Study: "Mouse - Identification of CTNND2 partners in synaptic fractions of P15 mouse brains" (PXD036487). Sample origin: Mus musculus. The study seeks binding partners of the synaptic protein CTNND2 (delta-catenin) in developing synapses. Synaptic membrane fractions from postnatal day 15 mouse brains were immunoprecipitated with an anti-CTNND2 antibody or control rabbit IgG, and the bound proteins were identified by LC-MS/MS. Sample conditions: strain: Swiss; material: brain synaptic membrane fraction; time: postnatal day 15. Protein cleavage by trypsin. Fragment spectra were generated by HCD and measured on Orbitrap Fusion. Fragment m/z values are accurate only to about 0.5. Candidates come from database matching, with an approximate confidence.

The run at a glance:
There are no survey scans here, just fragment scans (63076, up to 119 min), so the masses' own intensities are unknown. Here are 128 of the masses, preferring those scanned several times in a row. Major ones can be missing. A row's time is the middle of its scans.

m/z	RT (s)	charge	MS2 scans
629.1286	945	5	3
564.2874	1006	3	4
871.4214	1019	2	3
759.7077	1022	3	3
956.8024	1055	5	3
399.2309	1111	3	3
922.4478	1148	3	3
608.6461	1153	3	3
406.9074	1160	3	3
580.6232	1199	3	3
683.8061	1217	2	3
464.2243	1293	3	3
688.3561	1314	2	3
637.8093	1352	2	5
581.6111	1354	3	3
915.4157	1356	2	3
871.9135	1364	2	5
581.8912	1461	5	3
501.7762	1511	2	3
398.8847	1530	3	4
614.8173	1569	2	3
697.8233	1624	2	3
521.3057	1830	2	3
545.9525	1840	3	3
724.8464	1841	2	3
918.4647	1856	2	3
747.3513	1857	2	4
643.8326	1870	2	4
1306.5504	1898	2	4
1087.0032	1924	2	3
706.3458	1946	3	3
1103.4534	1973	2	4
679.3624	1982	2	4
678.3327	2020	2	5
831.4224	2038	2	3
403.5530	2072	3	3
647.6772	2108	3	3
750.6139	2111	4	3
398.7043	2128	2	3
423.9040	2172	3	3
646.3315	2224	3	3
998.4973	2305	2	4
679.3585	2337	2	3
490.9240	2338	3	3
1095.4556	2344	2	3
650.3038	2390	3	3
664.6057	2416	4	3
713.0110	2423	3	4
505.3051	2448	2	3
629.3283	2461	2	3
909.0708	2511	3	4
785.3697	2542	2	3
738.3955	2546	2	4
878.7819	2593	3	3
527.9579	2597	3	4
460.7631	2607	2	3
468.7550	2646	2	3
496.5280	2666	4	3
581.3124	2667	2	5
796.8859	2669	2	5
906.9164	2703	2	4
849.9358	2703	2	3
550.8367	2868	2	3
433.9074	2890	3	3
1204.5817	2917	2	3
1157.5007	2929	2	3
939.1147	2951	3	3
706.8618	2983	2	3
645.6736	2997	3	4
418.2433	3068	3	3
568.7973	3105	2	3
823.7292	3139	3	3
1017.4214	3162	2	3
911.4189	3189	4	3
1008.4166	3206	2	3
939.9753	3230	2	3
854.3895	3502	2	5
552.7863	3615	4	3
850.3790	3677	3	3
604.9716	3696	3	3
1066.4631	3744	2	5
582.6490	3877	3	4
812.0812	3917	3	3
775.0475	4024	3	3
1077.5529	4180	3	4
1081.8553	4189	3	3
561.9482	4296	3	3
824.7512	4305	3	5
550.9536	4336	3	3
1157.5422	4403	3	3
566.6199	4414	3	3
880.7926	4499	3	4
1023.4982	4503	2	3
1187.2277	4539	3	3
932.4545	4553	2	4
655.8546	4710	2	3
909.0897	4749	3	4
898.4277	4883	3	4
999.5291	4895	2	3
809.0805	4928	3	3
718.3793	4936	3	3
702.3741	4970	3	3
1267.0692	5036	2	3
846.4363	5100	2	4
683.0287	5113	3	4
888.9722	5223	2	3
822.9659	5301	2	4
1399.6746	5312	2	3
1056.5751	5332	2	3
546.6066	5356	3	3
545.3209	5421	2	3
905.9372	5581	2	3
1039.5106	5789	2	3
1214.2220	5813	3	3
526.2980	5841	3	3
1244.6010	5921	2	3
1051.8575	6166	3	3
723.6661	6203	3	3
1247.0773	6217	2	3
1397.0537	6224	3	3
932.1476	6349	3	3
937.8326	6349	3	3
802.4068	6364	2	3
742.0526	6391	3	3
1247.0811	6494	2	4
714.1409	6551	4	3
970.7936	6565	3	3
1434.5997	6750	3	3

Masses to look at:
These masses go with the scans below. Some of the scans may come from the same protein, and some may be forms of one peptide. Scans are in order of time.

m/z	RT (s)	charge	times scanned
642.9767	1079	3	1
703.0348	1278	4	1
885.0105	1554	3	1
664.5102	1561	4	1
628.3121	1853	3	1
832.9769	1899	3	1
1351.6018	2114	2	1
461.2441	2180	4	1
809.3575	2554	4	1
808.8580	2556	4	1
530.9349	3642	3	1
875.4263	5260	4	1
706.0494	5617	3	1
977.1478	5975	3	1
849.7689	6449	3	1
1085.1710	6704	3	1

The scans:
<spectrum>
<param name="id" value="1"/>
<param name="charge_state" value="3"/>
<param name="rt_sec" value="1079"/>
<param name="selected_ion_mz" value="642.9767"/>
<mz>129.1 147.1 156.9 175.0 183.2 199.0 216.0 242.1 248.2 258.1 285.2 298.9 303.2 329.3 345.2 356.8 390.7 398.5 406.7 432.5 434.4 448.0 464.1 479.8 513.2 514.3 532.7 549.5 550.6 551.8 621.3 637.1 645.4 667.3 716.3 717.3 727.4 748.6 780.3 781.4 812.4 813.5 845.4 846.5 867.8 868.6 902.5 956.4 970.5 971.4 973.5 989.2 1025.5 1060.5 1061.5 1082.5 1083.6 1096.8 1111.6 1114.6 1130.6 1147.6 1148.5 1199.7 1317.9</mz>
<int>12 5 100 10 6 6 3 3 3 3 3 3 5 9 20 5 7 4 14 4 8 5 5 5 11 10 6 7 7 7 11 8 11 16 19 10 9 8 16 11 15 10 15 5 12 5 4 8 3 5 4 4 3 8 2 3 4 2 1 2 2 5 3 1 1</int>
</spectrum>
Assignment: GRDPSPGLSSQEAN[+0.9840]GQPTK
P(correct): 75%
Other contenders: GRDPSPGLSSQEANGQ[+0.9840]PTK (25%)
The peaks do not settle the modification site.
Peak labels (best match): 345.2 (y3), 716.3 (y7), 667.3 (b7), 780.3 (b8), 845.4 (y8), 129.1 (y1-H2O), 645.4 (y6), 513.2 (b5), 717.3 (y7 13C), 329.3 (b3), 1060.5 (y10), 434.4 (b9²⁺), 956.4 (y9-NH3), 390.7 (b8²⁺), 1147.6 (y11), 846.5 (y8 13C), 147.1 (y1), 973.5 (y9), 248.2 (y2), 1148.5 (y11 13C), 1082.5 (b11), 1061.5 (y10 13C)

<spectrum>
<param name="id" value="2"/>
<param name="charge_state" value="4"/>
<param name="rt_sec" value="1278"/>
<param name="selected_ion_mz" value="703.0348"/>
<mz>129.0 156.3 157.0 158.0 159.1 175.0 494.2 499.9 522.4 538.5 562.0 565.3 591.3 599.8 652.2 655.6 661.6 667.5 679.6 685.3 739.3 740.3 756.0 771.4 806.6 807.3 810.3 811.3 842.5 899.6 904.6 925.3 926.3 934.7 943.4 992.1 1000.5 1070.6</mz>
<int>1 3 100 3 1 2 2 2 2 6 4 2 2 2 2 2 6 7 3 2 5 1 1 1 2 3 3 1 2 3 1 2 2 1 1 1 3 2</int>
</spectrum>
Assignment: RRYESYGMHSDDDANSDASSACSER
P(correct): 99%
Peak labels: 157.0 (b2²⁺ or y1-H2O), 739.3 (y7), 1000.5 (b17²⁺), 899.6 (b15²⁺), 810.3 (y8), 652.2 (y6), 842.5 (b14²⁺), 494.2 (y4), 175.0 (y1), 522.4 (b8²⁺), 740.3 (y7 13C), 811.3 (y8 13C)

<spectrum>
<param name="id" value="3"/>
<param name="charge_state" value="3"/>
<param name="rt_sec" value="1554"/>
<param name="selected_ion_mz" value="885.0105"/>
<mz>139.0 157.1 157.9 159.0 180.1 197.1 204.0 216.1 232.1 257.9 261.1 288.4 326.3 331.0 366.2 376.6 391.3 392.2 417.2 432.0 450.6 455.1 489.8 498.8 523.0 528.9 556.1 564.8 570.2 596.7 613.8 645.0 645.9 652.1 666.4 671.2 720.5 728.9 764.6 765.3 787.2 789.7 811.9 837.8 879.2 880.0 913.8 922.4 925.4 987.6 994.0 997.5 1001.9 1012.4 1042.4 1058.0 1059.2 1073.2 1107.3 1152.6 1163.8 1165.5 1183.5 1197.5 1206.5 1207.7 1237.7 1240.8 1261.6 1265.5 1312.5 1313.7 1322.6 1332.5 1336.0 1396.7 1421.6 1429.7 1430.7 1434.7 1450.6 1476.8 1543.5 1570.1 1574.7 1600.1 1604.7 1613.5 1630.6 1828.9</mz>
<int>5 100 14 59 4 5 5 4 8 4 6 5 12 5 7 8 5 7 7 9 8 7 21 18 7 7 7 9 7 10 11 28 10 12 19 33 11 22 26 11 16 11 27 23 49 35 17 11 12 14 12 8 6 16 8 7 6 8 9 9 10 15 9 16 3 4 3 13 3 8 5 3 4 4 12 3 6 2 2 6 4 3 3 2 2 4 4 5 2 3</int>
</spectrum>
Against scan 2, this peptide measures about 156.10 Da lighter. The peaks in common include that scan's y6. Shifted by that mass, divided by the ion's charge: scan 2's b14²⁺ to 764.6 (b13²⁺ here), b17²⁺ to 922.4 (b16²⁺ here).
Assignment: RYESYGMHSDDDANSDASSACSER
P(correct): 99%
Peak labels: 157.1 (y1-H2O), 879.2 (prec-H2O³⁺), 671.2 (b11²⁺), 764.6 (b13²⁺), 728.9 (b12²⁺), 913.8 (b16-NH3²⁺ or b16-H2O²⁺), 1012.4 (y10), 1197.5 (y12), 652.1 (y6), 925.4 (y9), 922.4 (b16²⁺), 613.8 (b10²⁺), 556.1 (b9²⁺), 1312.5 (y13), 391.3 (y3)

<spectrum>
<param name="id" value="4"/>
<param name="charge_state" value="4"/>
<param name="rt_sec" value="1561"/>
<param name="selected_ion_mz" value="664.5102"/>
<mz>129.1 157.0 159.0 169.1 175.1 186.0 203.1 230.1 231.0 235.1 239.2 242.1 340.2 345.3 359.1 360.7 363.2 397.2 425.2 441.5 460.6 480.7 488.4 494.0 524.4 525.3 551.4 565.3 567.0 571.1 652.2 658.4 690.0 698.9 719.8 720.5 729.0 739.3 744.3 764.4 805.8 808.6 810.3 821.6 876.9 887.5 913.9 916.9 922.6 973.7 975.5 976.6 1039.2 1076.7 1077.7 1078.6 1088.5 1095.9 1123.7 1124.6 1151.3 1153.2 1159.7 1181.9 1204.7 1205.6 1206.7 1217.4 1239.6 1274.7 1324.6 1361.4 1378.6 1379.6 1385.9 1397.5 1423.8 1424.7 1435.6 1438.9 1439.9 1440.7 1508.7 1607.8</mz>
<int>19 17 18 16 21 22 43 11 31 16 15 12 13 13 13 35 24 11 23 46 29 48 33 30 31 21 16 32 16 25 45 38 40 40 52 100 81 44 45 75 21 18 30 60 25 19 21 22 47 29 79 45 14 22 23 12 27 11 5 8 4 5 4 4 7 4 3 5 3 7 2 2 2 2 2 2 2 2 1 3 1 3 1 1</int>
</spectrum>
Assignment: RYESYGMHSDDDANSDASSACSER selected as M+2
P(correct): 90%
Peak labels: 720.5 (b20³⁺ or b12-NH3²⁺), 729.0 (b12²⁺), 764.4 (b13²⁺), 821.6 (b14²⁺), 719.8 (b12-H2O²⁺), 922.6 (b16²⁺), 652.2 (y6), 739.3 (y7), 565.3 (y5), 494.0 (y4), 810.3 (y8), 175.1 (y1), 129.1 (a1), 887.5 (b7), 157.0 (y1-H2O)

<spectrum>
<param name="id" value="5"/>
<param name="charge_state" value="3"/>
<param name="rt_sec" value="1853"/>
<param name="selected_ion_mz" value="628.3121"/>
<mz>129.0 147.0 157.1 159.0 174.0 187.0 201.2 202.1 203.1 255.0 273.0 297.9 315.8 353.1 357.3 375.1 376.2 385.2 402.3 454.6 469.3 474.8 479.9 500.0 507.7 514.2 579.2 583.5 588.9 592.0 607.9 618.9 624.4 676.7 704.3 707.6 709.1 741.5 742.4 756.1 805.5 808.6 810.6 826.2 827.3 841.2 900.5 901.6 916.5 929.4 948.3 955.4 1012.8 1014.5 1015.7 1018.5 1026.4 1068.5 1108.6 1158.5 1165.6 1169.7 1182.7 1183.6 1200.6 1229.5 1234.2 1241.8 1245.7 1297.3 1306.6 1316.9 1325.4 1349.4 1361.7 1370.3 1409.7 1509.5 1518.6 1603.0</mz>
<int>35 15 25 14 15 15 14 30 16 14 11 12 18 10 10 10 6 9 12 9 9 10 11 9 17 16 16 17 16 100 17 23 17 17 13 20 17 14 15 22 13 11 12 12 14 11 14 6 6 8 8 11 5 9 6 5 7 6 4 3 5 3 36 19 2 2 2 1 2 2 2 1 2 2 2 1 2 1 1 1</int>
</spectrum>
Assignment: NSAEEGLPANSALDNRPK
P(correct): 99%
Peak labels: 592.0 (y11²⁺), 1182.7 (y11), 129.0 (y1-H2O), 202.1 (b2), 618.9 (b13-H2O²⁺), 1183.6 (y11 13C), 507.7 (y9²⁺), 514.2 (b5-NH3 or y4), 147.0 (y1), 742.4 (y6), 741.5 (y14²⁺), 900.5 (y8), 402.3 (b4), 273.0 (b3), 1014.5 (y9), 385.2 (b4-NH3), 901.6 (y8 13C), 1068.5 (y10-NH3), 1165.6 (y11-NH3)

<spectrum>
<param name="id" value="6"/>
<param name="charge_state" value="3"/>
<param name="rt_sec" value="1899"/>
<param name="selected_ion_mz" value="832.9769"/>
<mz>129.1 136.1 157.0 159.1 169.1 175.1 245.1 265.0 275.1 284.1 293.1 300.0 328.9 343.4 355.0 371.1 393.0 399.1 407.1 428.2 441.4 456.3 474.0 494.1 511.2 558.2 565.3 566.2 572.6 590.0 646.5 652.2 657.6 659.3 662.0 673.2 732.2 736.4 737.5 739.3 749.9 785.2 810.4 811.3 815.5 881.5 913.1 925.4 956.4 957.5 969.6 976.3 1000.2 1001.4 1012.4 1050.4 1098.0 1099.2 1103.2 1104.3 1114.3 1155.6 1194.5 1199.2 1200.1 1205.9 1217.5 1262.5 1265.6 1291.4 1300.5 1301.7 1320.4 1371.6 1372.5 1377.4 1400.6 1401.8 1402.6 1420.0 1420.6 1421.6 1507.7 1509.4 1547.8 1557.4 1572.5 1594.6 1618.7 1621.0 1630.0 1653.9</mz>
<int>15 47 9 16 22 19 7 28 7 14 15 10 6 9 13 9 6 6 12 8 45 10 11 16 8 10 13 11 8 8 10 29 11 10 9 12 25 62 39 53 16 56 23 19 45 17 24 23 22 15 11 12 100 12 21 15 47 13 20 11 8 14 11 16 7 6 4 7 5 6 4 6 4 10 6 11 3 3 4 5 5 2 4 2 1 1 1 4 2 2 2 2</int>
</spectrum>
Against scan 3, this peptide measures about 156.10 Da lighter. The peaks in common include scan 3's y6, y9 and y10.
Assignment: YESYGMHSDDDANSDASSACSER
P(correct): 98%
Peak labels: 739.3 (y7), 136.1 (imm. Y), 815.5 (y16²⁺), 652.2 (y6), 925.4 (y9), 810.4 (y8), 1012.4 (y10), 1103.2 (y21²⁺), 175.1 (y1), 494.1 (y4), 1050.4 (y20-H2O²⁺), 293.1 (b2), 565.3 (y5), 1371.6 (b12), 157.0 (y1-H2O), 275.1 (b2-H2O), 1372.5 (b12 13C), 1300.5 (b11), 1572.5 (b14)

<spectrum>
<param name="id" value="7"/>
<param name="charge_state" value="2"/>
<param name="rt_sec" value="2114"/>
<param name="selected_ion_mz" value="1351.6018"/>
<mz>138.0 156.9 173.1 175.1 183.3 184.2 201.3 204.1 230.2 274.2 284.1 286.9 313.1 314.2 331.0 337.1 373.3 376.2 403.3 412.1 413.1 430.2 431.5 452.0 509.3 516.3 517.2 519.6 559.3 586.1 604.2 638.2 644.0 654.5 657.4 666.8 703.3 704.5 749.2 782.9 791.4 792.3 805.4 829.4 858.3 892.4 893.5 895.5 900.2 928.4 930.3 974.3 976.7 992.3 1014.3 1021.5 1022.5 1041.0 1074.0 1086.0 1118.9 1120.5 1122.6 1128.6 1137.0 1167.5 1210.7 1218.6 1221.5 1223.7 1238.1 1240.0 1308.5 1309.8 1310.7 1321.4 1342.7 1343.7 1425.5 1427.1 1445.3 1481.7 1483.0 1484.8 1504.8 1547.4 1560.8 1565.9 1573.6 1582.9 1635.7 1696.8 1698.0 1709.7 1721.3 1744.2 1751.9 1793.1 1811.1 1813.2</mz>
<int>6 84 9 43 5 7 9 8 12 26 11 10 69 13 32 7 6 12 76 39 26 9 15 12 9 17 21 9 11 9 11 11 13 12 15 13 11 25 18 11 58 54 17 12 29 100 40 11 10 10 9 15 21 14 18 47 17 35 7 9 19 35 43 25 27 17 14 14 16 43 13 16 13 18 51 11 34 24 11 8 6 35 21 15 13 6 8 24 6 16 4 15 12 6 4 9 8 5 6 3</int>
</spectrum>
Assignment: NDTVSSNSSNNTGNSTTETSSTLEVR
P(correct): 99%
Peak labels: 892.4 (y8 or b9), 403.3 (y3), 313.1 (b3-H2O), 791.4 (y7), 1310.7 (y12), 1021.5 (y9), 1122.6 (y10), 175.1 (y1), 1223.7 (y11), 412.1 (b4-H2O), 1120.5 (b11), 1481.7 (y14), 1342.7 (prec-H2O²⁺), 331.0 (b3), 1137.0 (y22²⁺), 274.2 (y2), 704.5 (y6), 517.2 (b5), 805.4 (b8), 1022.5 (y9 13C), 516.3 (y4), 1582.9 (y15), 1221.5 (b12), 1696.8 (y16), 230.2 (b2), 604.2 (b6), 430.2 (b4), 586.1 (b6-H2O)

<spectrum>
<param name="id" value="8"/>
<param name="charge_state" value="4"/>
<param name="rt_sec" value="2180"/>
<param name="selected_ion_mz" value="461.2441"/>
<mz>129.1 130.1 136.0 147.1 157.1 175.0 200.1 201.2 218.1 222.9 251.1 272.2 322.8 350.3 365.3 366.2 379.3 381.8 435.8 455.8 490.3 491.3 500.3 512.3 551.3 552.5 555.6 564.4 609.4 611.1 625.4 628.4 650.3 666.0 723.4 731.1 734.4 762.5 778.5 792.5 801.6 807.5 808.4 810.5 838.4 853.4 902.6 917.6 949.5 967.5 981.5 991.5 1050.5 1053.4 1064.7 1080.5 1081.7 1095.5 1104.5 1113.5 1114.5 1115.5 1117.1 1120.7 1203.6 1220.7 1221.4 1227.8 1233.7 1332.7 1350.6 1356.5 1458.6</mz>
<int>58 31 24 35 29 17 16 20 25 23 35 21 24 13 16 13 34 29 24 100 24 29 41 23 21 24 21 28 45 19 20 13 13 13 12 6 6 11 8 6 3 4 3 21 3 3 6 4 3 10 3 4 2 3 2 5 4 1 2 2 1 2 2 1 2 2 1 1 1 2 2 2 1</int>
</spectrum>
Assignment: LHNKETEEVHLFFAK
P(correct): 99%
Peak labels: 129.1 (y1-H2O), 609.4 (b10²⁺), 147.1 (y1), 251.1 (b2), 381.8 (y6²⁺), 491.3 (b8²⁺), 218.1 (y2), 512.3 (y4), 551.3 (y9-H2O²⁺), 625.4 (y5), 611.1 (y10²⁺), 365.3 (y3 or b3), 200.1 (y2-H2O), 666.0 (b11²⁺), 723.4 (b6), 762.5 (y6), 1080.5 (b9), 981.5 (b8), 1203.6 (y10-NH3), 1220.7 (y10)

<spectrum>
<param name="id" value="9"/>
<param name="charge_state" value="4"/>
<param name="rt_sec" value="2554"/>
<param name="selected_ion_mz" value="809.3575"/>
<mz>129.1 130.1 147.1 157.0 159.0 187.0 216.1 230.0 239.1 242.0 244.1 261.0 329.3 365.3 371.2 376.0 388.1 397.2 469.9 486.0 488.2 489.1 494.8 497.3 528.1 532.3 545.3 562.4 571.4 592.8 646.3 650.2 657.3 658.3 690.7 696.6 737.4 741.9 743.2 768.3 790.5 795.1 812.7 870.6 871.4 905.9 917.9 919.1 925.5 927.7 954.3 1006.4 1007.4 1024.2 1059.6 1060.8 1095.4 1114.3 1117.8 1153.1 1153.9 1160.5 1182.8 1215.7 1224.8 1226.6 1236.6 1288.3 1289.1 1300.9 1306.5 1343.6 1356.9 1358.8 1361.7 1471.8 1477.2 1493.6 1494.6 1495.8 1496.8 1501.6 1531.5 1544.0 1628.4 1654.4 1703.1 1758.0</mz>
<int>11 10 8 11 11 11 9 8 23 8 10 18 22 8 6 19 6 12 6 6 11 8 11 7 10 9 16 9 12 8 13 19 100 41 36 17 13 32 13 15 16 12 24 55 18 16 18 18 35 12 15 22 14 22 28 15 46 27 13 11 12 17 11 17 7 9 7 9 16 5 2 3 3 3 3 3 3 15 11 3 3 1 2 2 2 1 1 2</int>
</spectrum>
Assignment: KEDGDTICSGPGMSDPRAGGDAADGSQPALDNK selected as M+2
P(correct): 98%
Peak labels: 657.3 (y6), 870.6 (y18²⁺), 1095.4 (b23²⁺), 658.3 (y6 13C), 1059.6 (b22²⁺), 1114.3 (y23²⁺), 1006.4 (b10), 1024.2 (b21²⁺), 329.3 (y6²⁺), 376.0 (y3), 261.0 (y2), 1160.5 (b12), 545.3 (b5), 954.3 (y30³⁺), 1493.6 (b15), 1007.4 (b10 13C), 646.3 (b6 or b13²⁺), 129.1 (y1-H2O), 187.0 (b3²⁺), 1494.6 (b15 13C), 244.1 (y2-NH3), 528.1 (b5-NH3), 1288.3 (b27²⁺), 216.1 (b4²⁺), 147.1 (y1), 230.0 (a2)

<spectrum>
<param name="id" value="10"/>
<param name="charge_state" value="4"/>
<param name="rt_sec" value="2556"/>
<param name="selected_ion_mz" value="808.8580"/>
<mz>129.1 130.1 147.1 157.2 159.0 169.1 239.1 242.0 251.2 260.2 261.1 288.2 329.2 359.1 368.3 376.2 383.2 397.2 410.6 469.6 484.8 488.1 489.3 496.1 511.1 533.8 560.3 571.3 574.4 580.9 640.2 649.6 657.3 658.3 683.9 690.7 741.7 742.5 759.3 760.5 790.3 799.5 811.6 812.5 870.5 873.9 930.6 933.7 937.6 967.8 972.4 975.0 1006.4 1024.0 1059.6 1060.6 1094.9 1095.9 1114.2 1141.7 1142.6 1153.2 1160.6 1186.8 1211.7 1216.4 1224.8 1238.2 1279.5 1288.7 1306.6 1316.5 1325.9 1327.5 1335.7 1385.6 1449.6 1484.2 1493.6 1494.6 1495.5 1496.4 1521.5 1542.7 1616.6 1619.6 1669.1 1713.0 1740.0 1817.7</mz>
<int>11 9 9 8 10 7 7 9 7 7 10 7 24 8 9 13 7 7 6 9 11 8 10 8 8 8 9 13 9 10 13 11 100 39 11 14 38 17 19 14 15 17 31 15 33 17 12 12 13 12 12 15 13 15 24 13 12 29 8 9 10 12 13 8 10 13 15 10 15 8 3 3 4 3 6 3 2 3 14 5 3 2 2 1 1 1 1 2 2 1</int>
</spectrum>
Assignment: KEDGDTICSGPGMSDPRAGGDAADGSQPALDNK
P(correct): 99%
Peak labels: 657.3 (y6), 658.3 (y6 13C), 870.5 (y18²⁺), 1059.6 (b22²⁺), 329.2 (y6²⁺), 759.3 (b7), 873.9 (b17²⁺), 1224.8 (b26²⁺), 1024.0 (b21²⁺), 1279.5 (b27-H2O²⁺), 1493.6 (b15), 1006.4 (b10), 640.2 (y6-NH3), 1160.6 (b12), 376.2 (y3), 1094.9 (b23²⁺), 129.1 (y1-H2O), 261.1 (y2), 1142.6 (y24²⁺ or b12-H2O), 489.3 (y4), 580.9 (b12²⁺ or y18³⁺), 560.3 (y5), 147.1 (y1), 1288.7 (b27²⁺), 359.1 (y3-NH3), 1114.2 (y23²⁺), 1335.7 (y28-H2O²⁺), 1494.6 (b15 13C), 1740.0 (y18), 1817.7 (b18)

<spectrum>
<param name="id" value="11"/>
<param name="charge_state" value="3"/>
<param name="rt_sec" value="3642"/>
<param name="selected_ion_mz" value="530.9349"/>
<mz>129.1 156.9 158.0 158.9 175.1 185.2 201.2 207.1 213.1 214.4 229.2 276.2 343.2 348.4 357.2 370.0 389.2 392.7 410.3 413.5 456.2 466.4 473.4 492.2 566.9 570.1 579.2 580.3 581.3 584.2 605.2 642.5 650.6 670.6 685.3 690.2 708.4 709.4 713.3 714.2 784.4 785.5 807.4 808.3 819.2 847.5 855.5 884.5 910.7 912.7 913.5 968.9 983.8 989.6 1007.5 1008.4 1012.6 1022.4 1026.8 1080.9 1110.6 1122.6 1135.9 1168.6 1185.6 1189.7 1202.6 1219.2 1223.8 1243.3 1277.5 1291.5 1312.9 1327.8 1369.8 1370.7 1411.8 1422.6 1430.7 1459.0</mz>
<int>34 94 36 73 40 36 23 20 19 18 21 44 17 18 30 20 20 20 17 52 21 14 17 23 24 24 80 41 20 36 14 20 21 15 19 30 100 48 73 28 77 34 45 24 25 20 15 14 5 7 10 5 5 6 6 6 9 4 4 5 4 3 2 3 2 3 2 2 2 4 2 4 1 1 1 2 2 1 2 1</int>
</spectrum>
Assignment: ARDIQEAVESCLTR
P(correct): 99%
Peak labels: 708.4 (y6), 579.2 (y5), 784.4 (b7), 713.3 (b6), 709.4 (y6 13C), 807.4 (y7), 276.2 (y2), 580.3 (y5 13C), 175.1 (y1), 584.2 (b5), 785.5 (b7 13C), 357.2 (b6²⁺), 714.2 (b6 13C), 808.3 (y7 13C), 492.2 (y4), 456.2 (b4), 392.7 (b7²⁺), 389.2 (y3), 685.3 (a6), 343.2 (b3), 1012.6 (b9), 1007.5 (y9), 1202.6 (b11)

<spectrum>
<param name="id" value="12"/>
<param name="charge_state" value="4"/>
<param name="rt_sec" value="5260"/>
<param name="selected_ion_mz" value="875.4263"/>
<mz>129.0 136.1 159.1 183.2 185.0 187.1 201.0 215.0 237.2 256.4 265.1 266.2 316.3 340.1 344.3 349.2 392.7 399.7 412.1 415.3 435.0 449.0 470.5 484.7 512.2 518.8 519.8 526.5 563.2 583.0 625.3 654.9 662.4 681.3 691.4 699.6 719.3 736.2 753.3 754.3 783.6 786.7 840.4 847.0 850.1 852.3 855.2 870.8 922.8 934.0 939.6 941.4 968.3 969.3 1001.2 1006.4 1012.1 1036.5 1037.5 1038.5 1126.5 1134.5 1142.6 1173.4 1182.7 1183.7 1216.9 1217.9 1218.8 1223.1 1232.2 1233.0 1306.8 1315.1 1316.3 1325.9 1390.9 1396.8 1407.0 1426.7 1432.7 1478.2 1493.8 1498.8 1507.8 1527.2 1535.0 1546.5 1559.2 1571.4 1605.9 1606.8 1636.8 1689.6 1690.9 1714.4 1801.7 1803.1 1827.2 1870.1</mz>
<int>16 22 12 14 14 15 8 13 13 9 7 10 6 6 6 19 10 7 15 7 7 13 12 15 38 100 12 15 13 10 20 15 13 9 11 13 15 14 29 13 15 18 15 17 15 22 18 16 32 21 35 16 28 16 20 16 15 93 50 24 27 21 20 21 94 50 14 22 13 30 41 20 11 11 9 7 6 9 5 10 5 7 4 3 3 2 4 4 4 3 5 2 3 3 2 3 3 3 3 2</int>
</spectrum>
Assignment: VGGPSKEGGAGAVDEDDFIKAFTDVPSVQIYSSR
P(correct): 99%
Peak labels: 518.8 (y9²⁺), 1182.7 (b24²⁺ or b14), 1036.5 (y9), 1037.5 (y9 13C), 1232.2 (b25²⁺), 512.2 (y4), 939.6 (y8), 1223.1 (b25-H2O²⁺), 753.3 (y6), 968.3 (b12), 852.3 (y7), 136.1 (imm. Y), 625.3 (y5), 1001.2 (b21²⁺), 349.2 (y3), 129.0 (a2), 969.3 (b12 13C), 484.7 (b12²⁺), 840.4 (b10), 1216.9 (y21²⁺), 754.3 (y6 13C), 470.5 (y8²⁺), 1315.1 (b27-H2O²⁺), 1426.7 (b16), 1478.2 (y28-H2O²⁺), 1498.8 (y13), 1801.7 (b19)

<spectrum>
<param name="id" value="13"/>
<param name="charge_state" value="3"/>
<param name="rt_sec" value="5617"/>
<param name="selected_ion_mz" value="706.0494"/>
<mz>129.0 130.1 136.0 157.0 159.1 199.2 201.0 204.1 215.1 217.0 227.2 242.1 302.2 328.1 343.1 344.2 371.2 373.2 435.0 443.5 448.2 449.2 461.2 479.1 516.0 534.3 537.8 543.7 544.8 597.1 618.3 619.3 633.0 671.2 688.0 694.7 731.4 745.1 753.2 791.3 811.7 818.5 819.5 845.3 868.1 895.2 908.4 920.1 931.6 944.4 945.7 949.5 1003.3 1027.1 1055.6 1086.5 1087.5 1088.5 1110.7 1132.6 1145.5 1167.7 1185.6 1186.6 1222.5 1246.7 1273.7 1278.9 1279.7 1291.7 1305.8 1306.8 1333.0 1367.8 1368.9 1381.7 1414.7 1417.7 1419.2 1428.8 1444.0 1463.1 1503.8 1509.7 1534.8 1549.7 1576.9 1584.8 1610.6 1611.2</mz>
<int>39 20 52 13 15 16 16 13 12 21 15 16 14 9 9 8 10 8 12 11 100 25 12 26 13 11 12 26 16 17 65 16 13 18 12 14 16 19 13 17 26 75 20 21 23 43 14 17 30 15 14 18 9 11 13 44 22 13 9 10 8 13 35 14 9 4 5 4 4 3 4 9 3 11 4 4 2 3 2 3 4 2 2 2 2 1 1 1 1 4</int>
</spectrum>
Assignment: KIPCDVTEAEVISLGLPFGK
P(correct): 99%
Peak labels: 448.2 (y4), 818.5 (y8), 618.3 (y6), 1086.5 (b10), 129.0 (y1-H2O), 1185.6 (b11), 931.6 (y9), 543.7 (b10²⁺), 449.2 (y4 13C), 1087.5 (b10 13C), 819.5 (y8 13C), 619.3 (y6 13C), 242.1 (b2), 731.4 (y7), 1186.6 (b11 13C), 204.1 (y2), 516.0 (y10²⁺)

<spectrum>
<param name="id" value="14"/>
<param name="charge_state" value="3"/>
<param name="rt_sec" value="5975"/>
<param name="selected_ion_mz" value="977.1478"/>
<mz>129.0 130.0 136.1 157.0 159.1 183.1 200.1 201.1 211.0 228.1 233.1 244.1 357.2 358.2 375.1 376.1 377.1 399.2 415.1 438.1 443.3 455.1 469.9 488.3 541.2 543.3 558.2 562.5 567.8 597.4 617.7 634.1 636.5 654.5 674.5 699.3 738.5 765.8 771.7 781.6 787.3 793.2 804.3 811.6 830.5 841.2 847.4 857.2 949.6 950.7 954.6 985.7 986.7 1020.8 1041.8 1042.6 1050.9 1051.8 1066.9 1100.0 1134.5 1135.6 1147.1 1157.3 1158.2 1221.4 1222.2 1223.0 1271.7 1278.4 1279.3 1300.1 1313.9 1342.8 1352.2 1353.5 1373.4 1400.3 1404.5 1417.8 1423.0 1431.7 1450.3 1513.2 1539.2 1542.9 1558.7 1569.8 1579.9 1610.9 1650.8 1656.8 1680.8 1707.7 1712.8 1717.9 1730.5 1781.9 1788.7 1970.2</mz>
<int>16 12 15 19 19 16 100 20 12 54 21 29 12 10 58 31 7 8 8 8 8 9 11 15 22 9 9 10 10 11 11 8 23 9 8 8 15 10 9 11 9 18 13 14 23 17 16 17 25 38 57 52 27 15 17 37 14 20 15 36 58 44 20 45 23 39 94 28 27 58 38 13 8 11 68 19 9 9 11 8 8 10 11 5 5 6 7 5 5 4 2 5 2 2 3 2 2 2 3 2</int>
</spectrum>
Assignment: NIFLEDDLAWQSLIHPDSSNSALSTR
P(correct): 99%
Peak labels: 200.1 (a2), 1134.5 (y11), 1278.4 (y23²⁺), 375.1 (b3), 228.1 (b2), 985.7 (y18²⁺), 1157.3 (y21²⁺), 1135.6 (y11 13C), 1221.4 (y22²⁺), 1100.0 (y20²⁺), 1271.7 (y12), 636.5 (y12²⁺), 159.1 (imm. W), 793.2 (y15²⁺), 857.2 (y16²⁺), 847.4 (b7), 488.3 (b4), 211.0 (b2-NH3), 357.2 (b3-H2O), 1342.8 (y24-H2O²⁺), 567.8 (y11²⁺), 771.7 (y21³⁺), 634.1 (y6 or y17³⁺), 1712.8 (y16), 1970.2 (y18)

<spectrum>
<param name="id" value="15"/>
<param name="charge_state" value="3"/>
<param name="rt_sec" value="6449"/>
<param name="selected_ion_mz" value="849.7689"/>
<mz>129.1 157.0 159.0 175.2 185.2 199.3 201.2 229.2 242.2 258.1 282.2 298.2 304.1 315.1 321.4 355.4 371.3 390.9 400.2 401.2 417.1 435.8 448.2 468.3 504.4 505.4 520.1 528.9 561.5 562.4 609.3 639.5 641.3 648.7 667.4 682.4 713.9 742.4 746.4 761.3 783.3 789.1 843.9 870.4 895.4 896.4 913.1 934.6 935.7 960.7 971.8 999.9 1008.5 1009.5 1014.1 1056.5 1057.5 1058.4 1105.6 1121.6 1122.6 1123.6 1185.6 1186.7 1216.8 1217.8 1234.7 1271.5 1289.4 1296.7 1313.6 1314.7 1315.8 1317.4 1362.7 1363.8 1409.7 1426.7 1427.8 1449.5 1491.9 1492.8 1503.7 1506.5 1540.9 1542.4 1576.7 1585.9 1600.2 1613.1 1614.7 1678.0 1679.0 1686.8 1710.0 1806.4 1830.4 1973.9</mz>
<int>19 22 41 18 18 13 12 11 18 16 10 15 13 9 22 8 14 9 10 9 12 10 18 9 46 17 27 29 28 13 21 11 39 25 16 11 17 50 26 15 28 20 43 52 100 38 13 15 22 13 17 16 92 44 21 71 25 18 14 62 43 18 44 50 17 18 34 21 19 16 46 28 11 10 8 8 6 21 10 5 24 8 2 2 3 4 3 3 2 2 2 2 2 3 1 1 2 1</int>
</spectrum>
Assignment: RSFEFLDLLLQEWQTHSLER
P(correct): 99%
Peak labels: 895.4 (b7), 1008.5 (b8), 1056.5 (y8), 1121.6 (b9), 870.4 (y7), 742.4 (y6), 504.4 (y4), 1313.6 (y10), 1185.6 (y9), 1009.5 (b8 13C), 843.9 (prec-H2O³⁺), 159.0 (imm. W), 641.3 (y5), 896.4 (b7 13C), 1234.7 (b10), 528.9 (y8²⁺), 561.5 (b9²⁺), 1314.7 (y10 13C), 520.1 (b4), 746.4 (b12²⁺), 1057.5 (y8 13C), 1491.9 (b12), 321.4 (y5²⁺), 1426.7 (y11), 129.1 (a1), 175.2 (y1), 448.2 (b7²⁺), 505.4 (y4 13C), 713.9 (y11²⁺), 667.4 (b5), 304.1 (y2), 417.1 (y3), 1427.8 (y11 13C), 435.8 (y7²⁺), 400.2 (y3-NH3), 390.9 (b6²⁺), 1492.8 (b12 13C), 1362.7 (b11), 1363.8 (b11 13C), 1409.7 (y11-NH3), 1678.0 (b13), 1679.0 (b13 13C)

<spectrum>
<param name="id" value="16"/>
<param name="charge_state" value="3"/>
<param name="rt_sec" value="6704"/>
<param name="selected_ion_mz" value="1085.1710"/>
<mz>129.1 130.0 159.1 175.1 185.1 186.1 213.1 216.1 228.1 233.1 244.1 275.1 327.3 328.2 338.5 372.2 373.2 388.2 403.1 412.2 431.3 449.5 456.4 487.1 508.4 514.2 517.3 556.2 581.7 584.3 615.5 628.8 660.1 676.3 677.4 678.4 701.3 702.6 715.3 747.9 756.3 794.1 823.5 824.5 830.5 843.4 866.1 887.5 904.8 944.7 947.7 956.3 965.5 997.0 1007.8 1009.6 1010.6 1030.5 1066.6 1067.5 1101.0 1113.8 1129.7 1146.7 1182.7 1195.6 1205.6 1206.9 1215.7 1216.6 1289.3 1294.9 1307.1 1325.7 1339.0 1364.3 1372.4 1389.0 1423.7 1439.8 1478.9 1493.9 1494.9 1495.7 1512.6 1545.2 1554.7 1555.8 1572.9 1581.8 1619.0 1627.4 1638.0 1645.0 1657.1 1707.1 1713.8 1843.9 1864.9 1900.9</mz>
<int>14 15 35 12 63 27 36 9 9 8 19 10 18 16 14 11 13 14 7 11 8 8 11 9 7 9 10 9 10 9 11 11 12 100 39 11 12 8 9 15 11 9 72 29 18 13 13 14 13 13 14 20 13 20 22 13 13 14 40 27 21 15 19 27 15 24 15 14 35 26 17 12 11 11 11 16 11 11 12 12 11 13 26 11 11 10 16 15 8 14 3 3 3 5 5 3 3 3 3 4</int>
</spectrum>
Assignment: VLDASNKDWWWGQIDDEEGWFPASFVR
P(correct): 99%
Peak labels: 676.3 (y6), 823.5 (y7), 185.1 (a2), 1066.6 (y9), 677.4 (y6 13C), 213.1 (b2), 1215.7 (b10), 159.1 (imm. W), 824.5 (y7 13C), 1067.5 (y9 13C), 1216.6 (b10 13C), 1195.6 (y10), 1554.7 (y13), 1555.8 (y13 13C), 1009.6 (y8), 965.5 (b16²⁺), 843.4 (b8), 1439.8 (y12), 701.3 (b11²⁺), 175.1 (y1), 412.2 (y7²⁺), 794.1 (b13²⁺), 508.4 (y4)

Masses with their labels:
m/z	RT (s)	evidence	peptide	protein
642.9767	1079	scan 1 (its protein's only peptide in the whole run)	GRDPSPGLSSQEAN[+0.9840]GQPTK (site uncertain)	Rell2 (rests on one peptide)
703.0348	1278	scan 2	RRYESYGMHSDDDANSDASSACSER	Clasp2
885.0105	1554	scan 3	RYESYGMHSDDDANSDASSACSER	Clasp2
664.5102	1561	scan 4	RYESYGMHSDDDANSDASSACSER selected as M+2	Clasp2
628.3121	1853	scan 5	NSAEEGLPANSALDNRPK	Pikfyve
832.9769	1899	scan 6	YESYGMHSDDDANSDASSACSER	Clasp2
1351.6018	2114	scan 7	NDTVSSNSSNNTGNSTTETSSTLEVR	Strbp
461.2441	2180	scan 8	LHNKETEEVHLFFAK	Arhgef9
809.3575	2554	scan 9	KEDGDTICSGPGMSDPRAGGDAADGSQPALDNK selected as M+2	Clasp2
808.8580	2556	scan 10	KEDGDTICSGPGMSDPRAGGDAADGSQPALDNK	Clasp2
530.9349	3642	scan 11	ARDIQEAVESCLTR	Tmcc2
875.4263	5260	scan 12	VGGPSKEGGAGAVDEDDFIKAFTDVPSVQIYSSR	Clasp2
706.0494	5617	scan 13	KIPCDVTEAEVISLGLPFGK	Ptbp3
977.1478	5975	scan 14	NIFLEDDLAWQSLIHPDSSNSALSTR	Pikfyve
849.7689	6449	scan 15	RSFEFLDLLLQEWQTHSLER	Clasp2
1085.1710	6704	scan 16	VLDASNKDWWWGQIDDEEGWFPASFVR	Arhgef9

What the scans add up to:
- Scans 2, 3, 4, 6, 9, 10, 12 and 15: 6 peptides of CLIP-associating protein 2 (Clasp2, Q8BRT1). These scans cover residues 59-92, 237-256, 605-629 and 961-993 of its 1286 residues.
- Scans 5 and 14: 2 peptides of 1-phosphatidylinositol 3-phosphate 5-kinase (Pikfyve, Q9Z1T6). These scans cover residues 263-288 and 1693-1710 of its 2097 residues.
- Scans 8 and 16: 2 peptides of Rho guanine nucleotide exchange factor 9 (Arhgef9, Q3UTH8). These scans cover residues 37-63 and 394-408 of its 516 residues.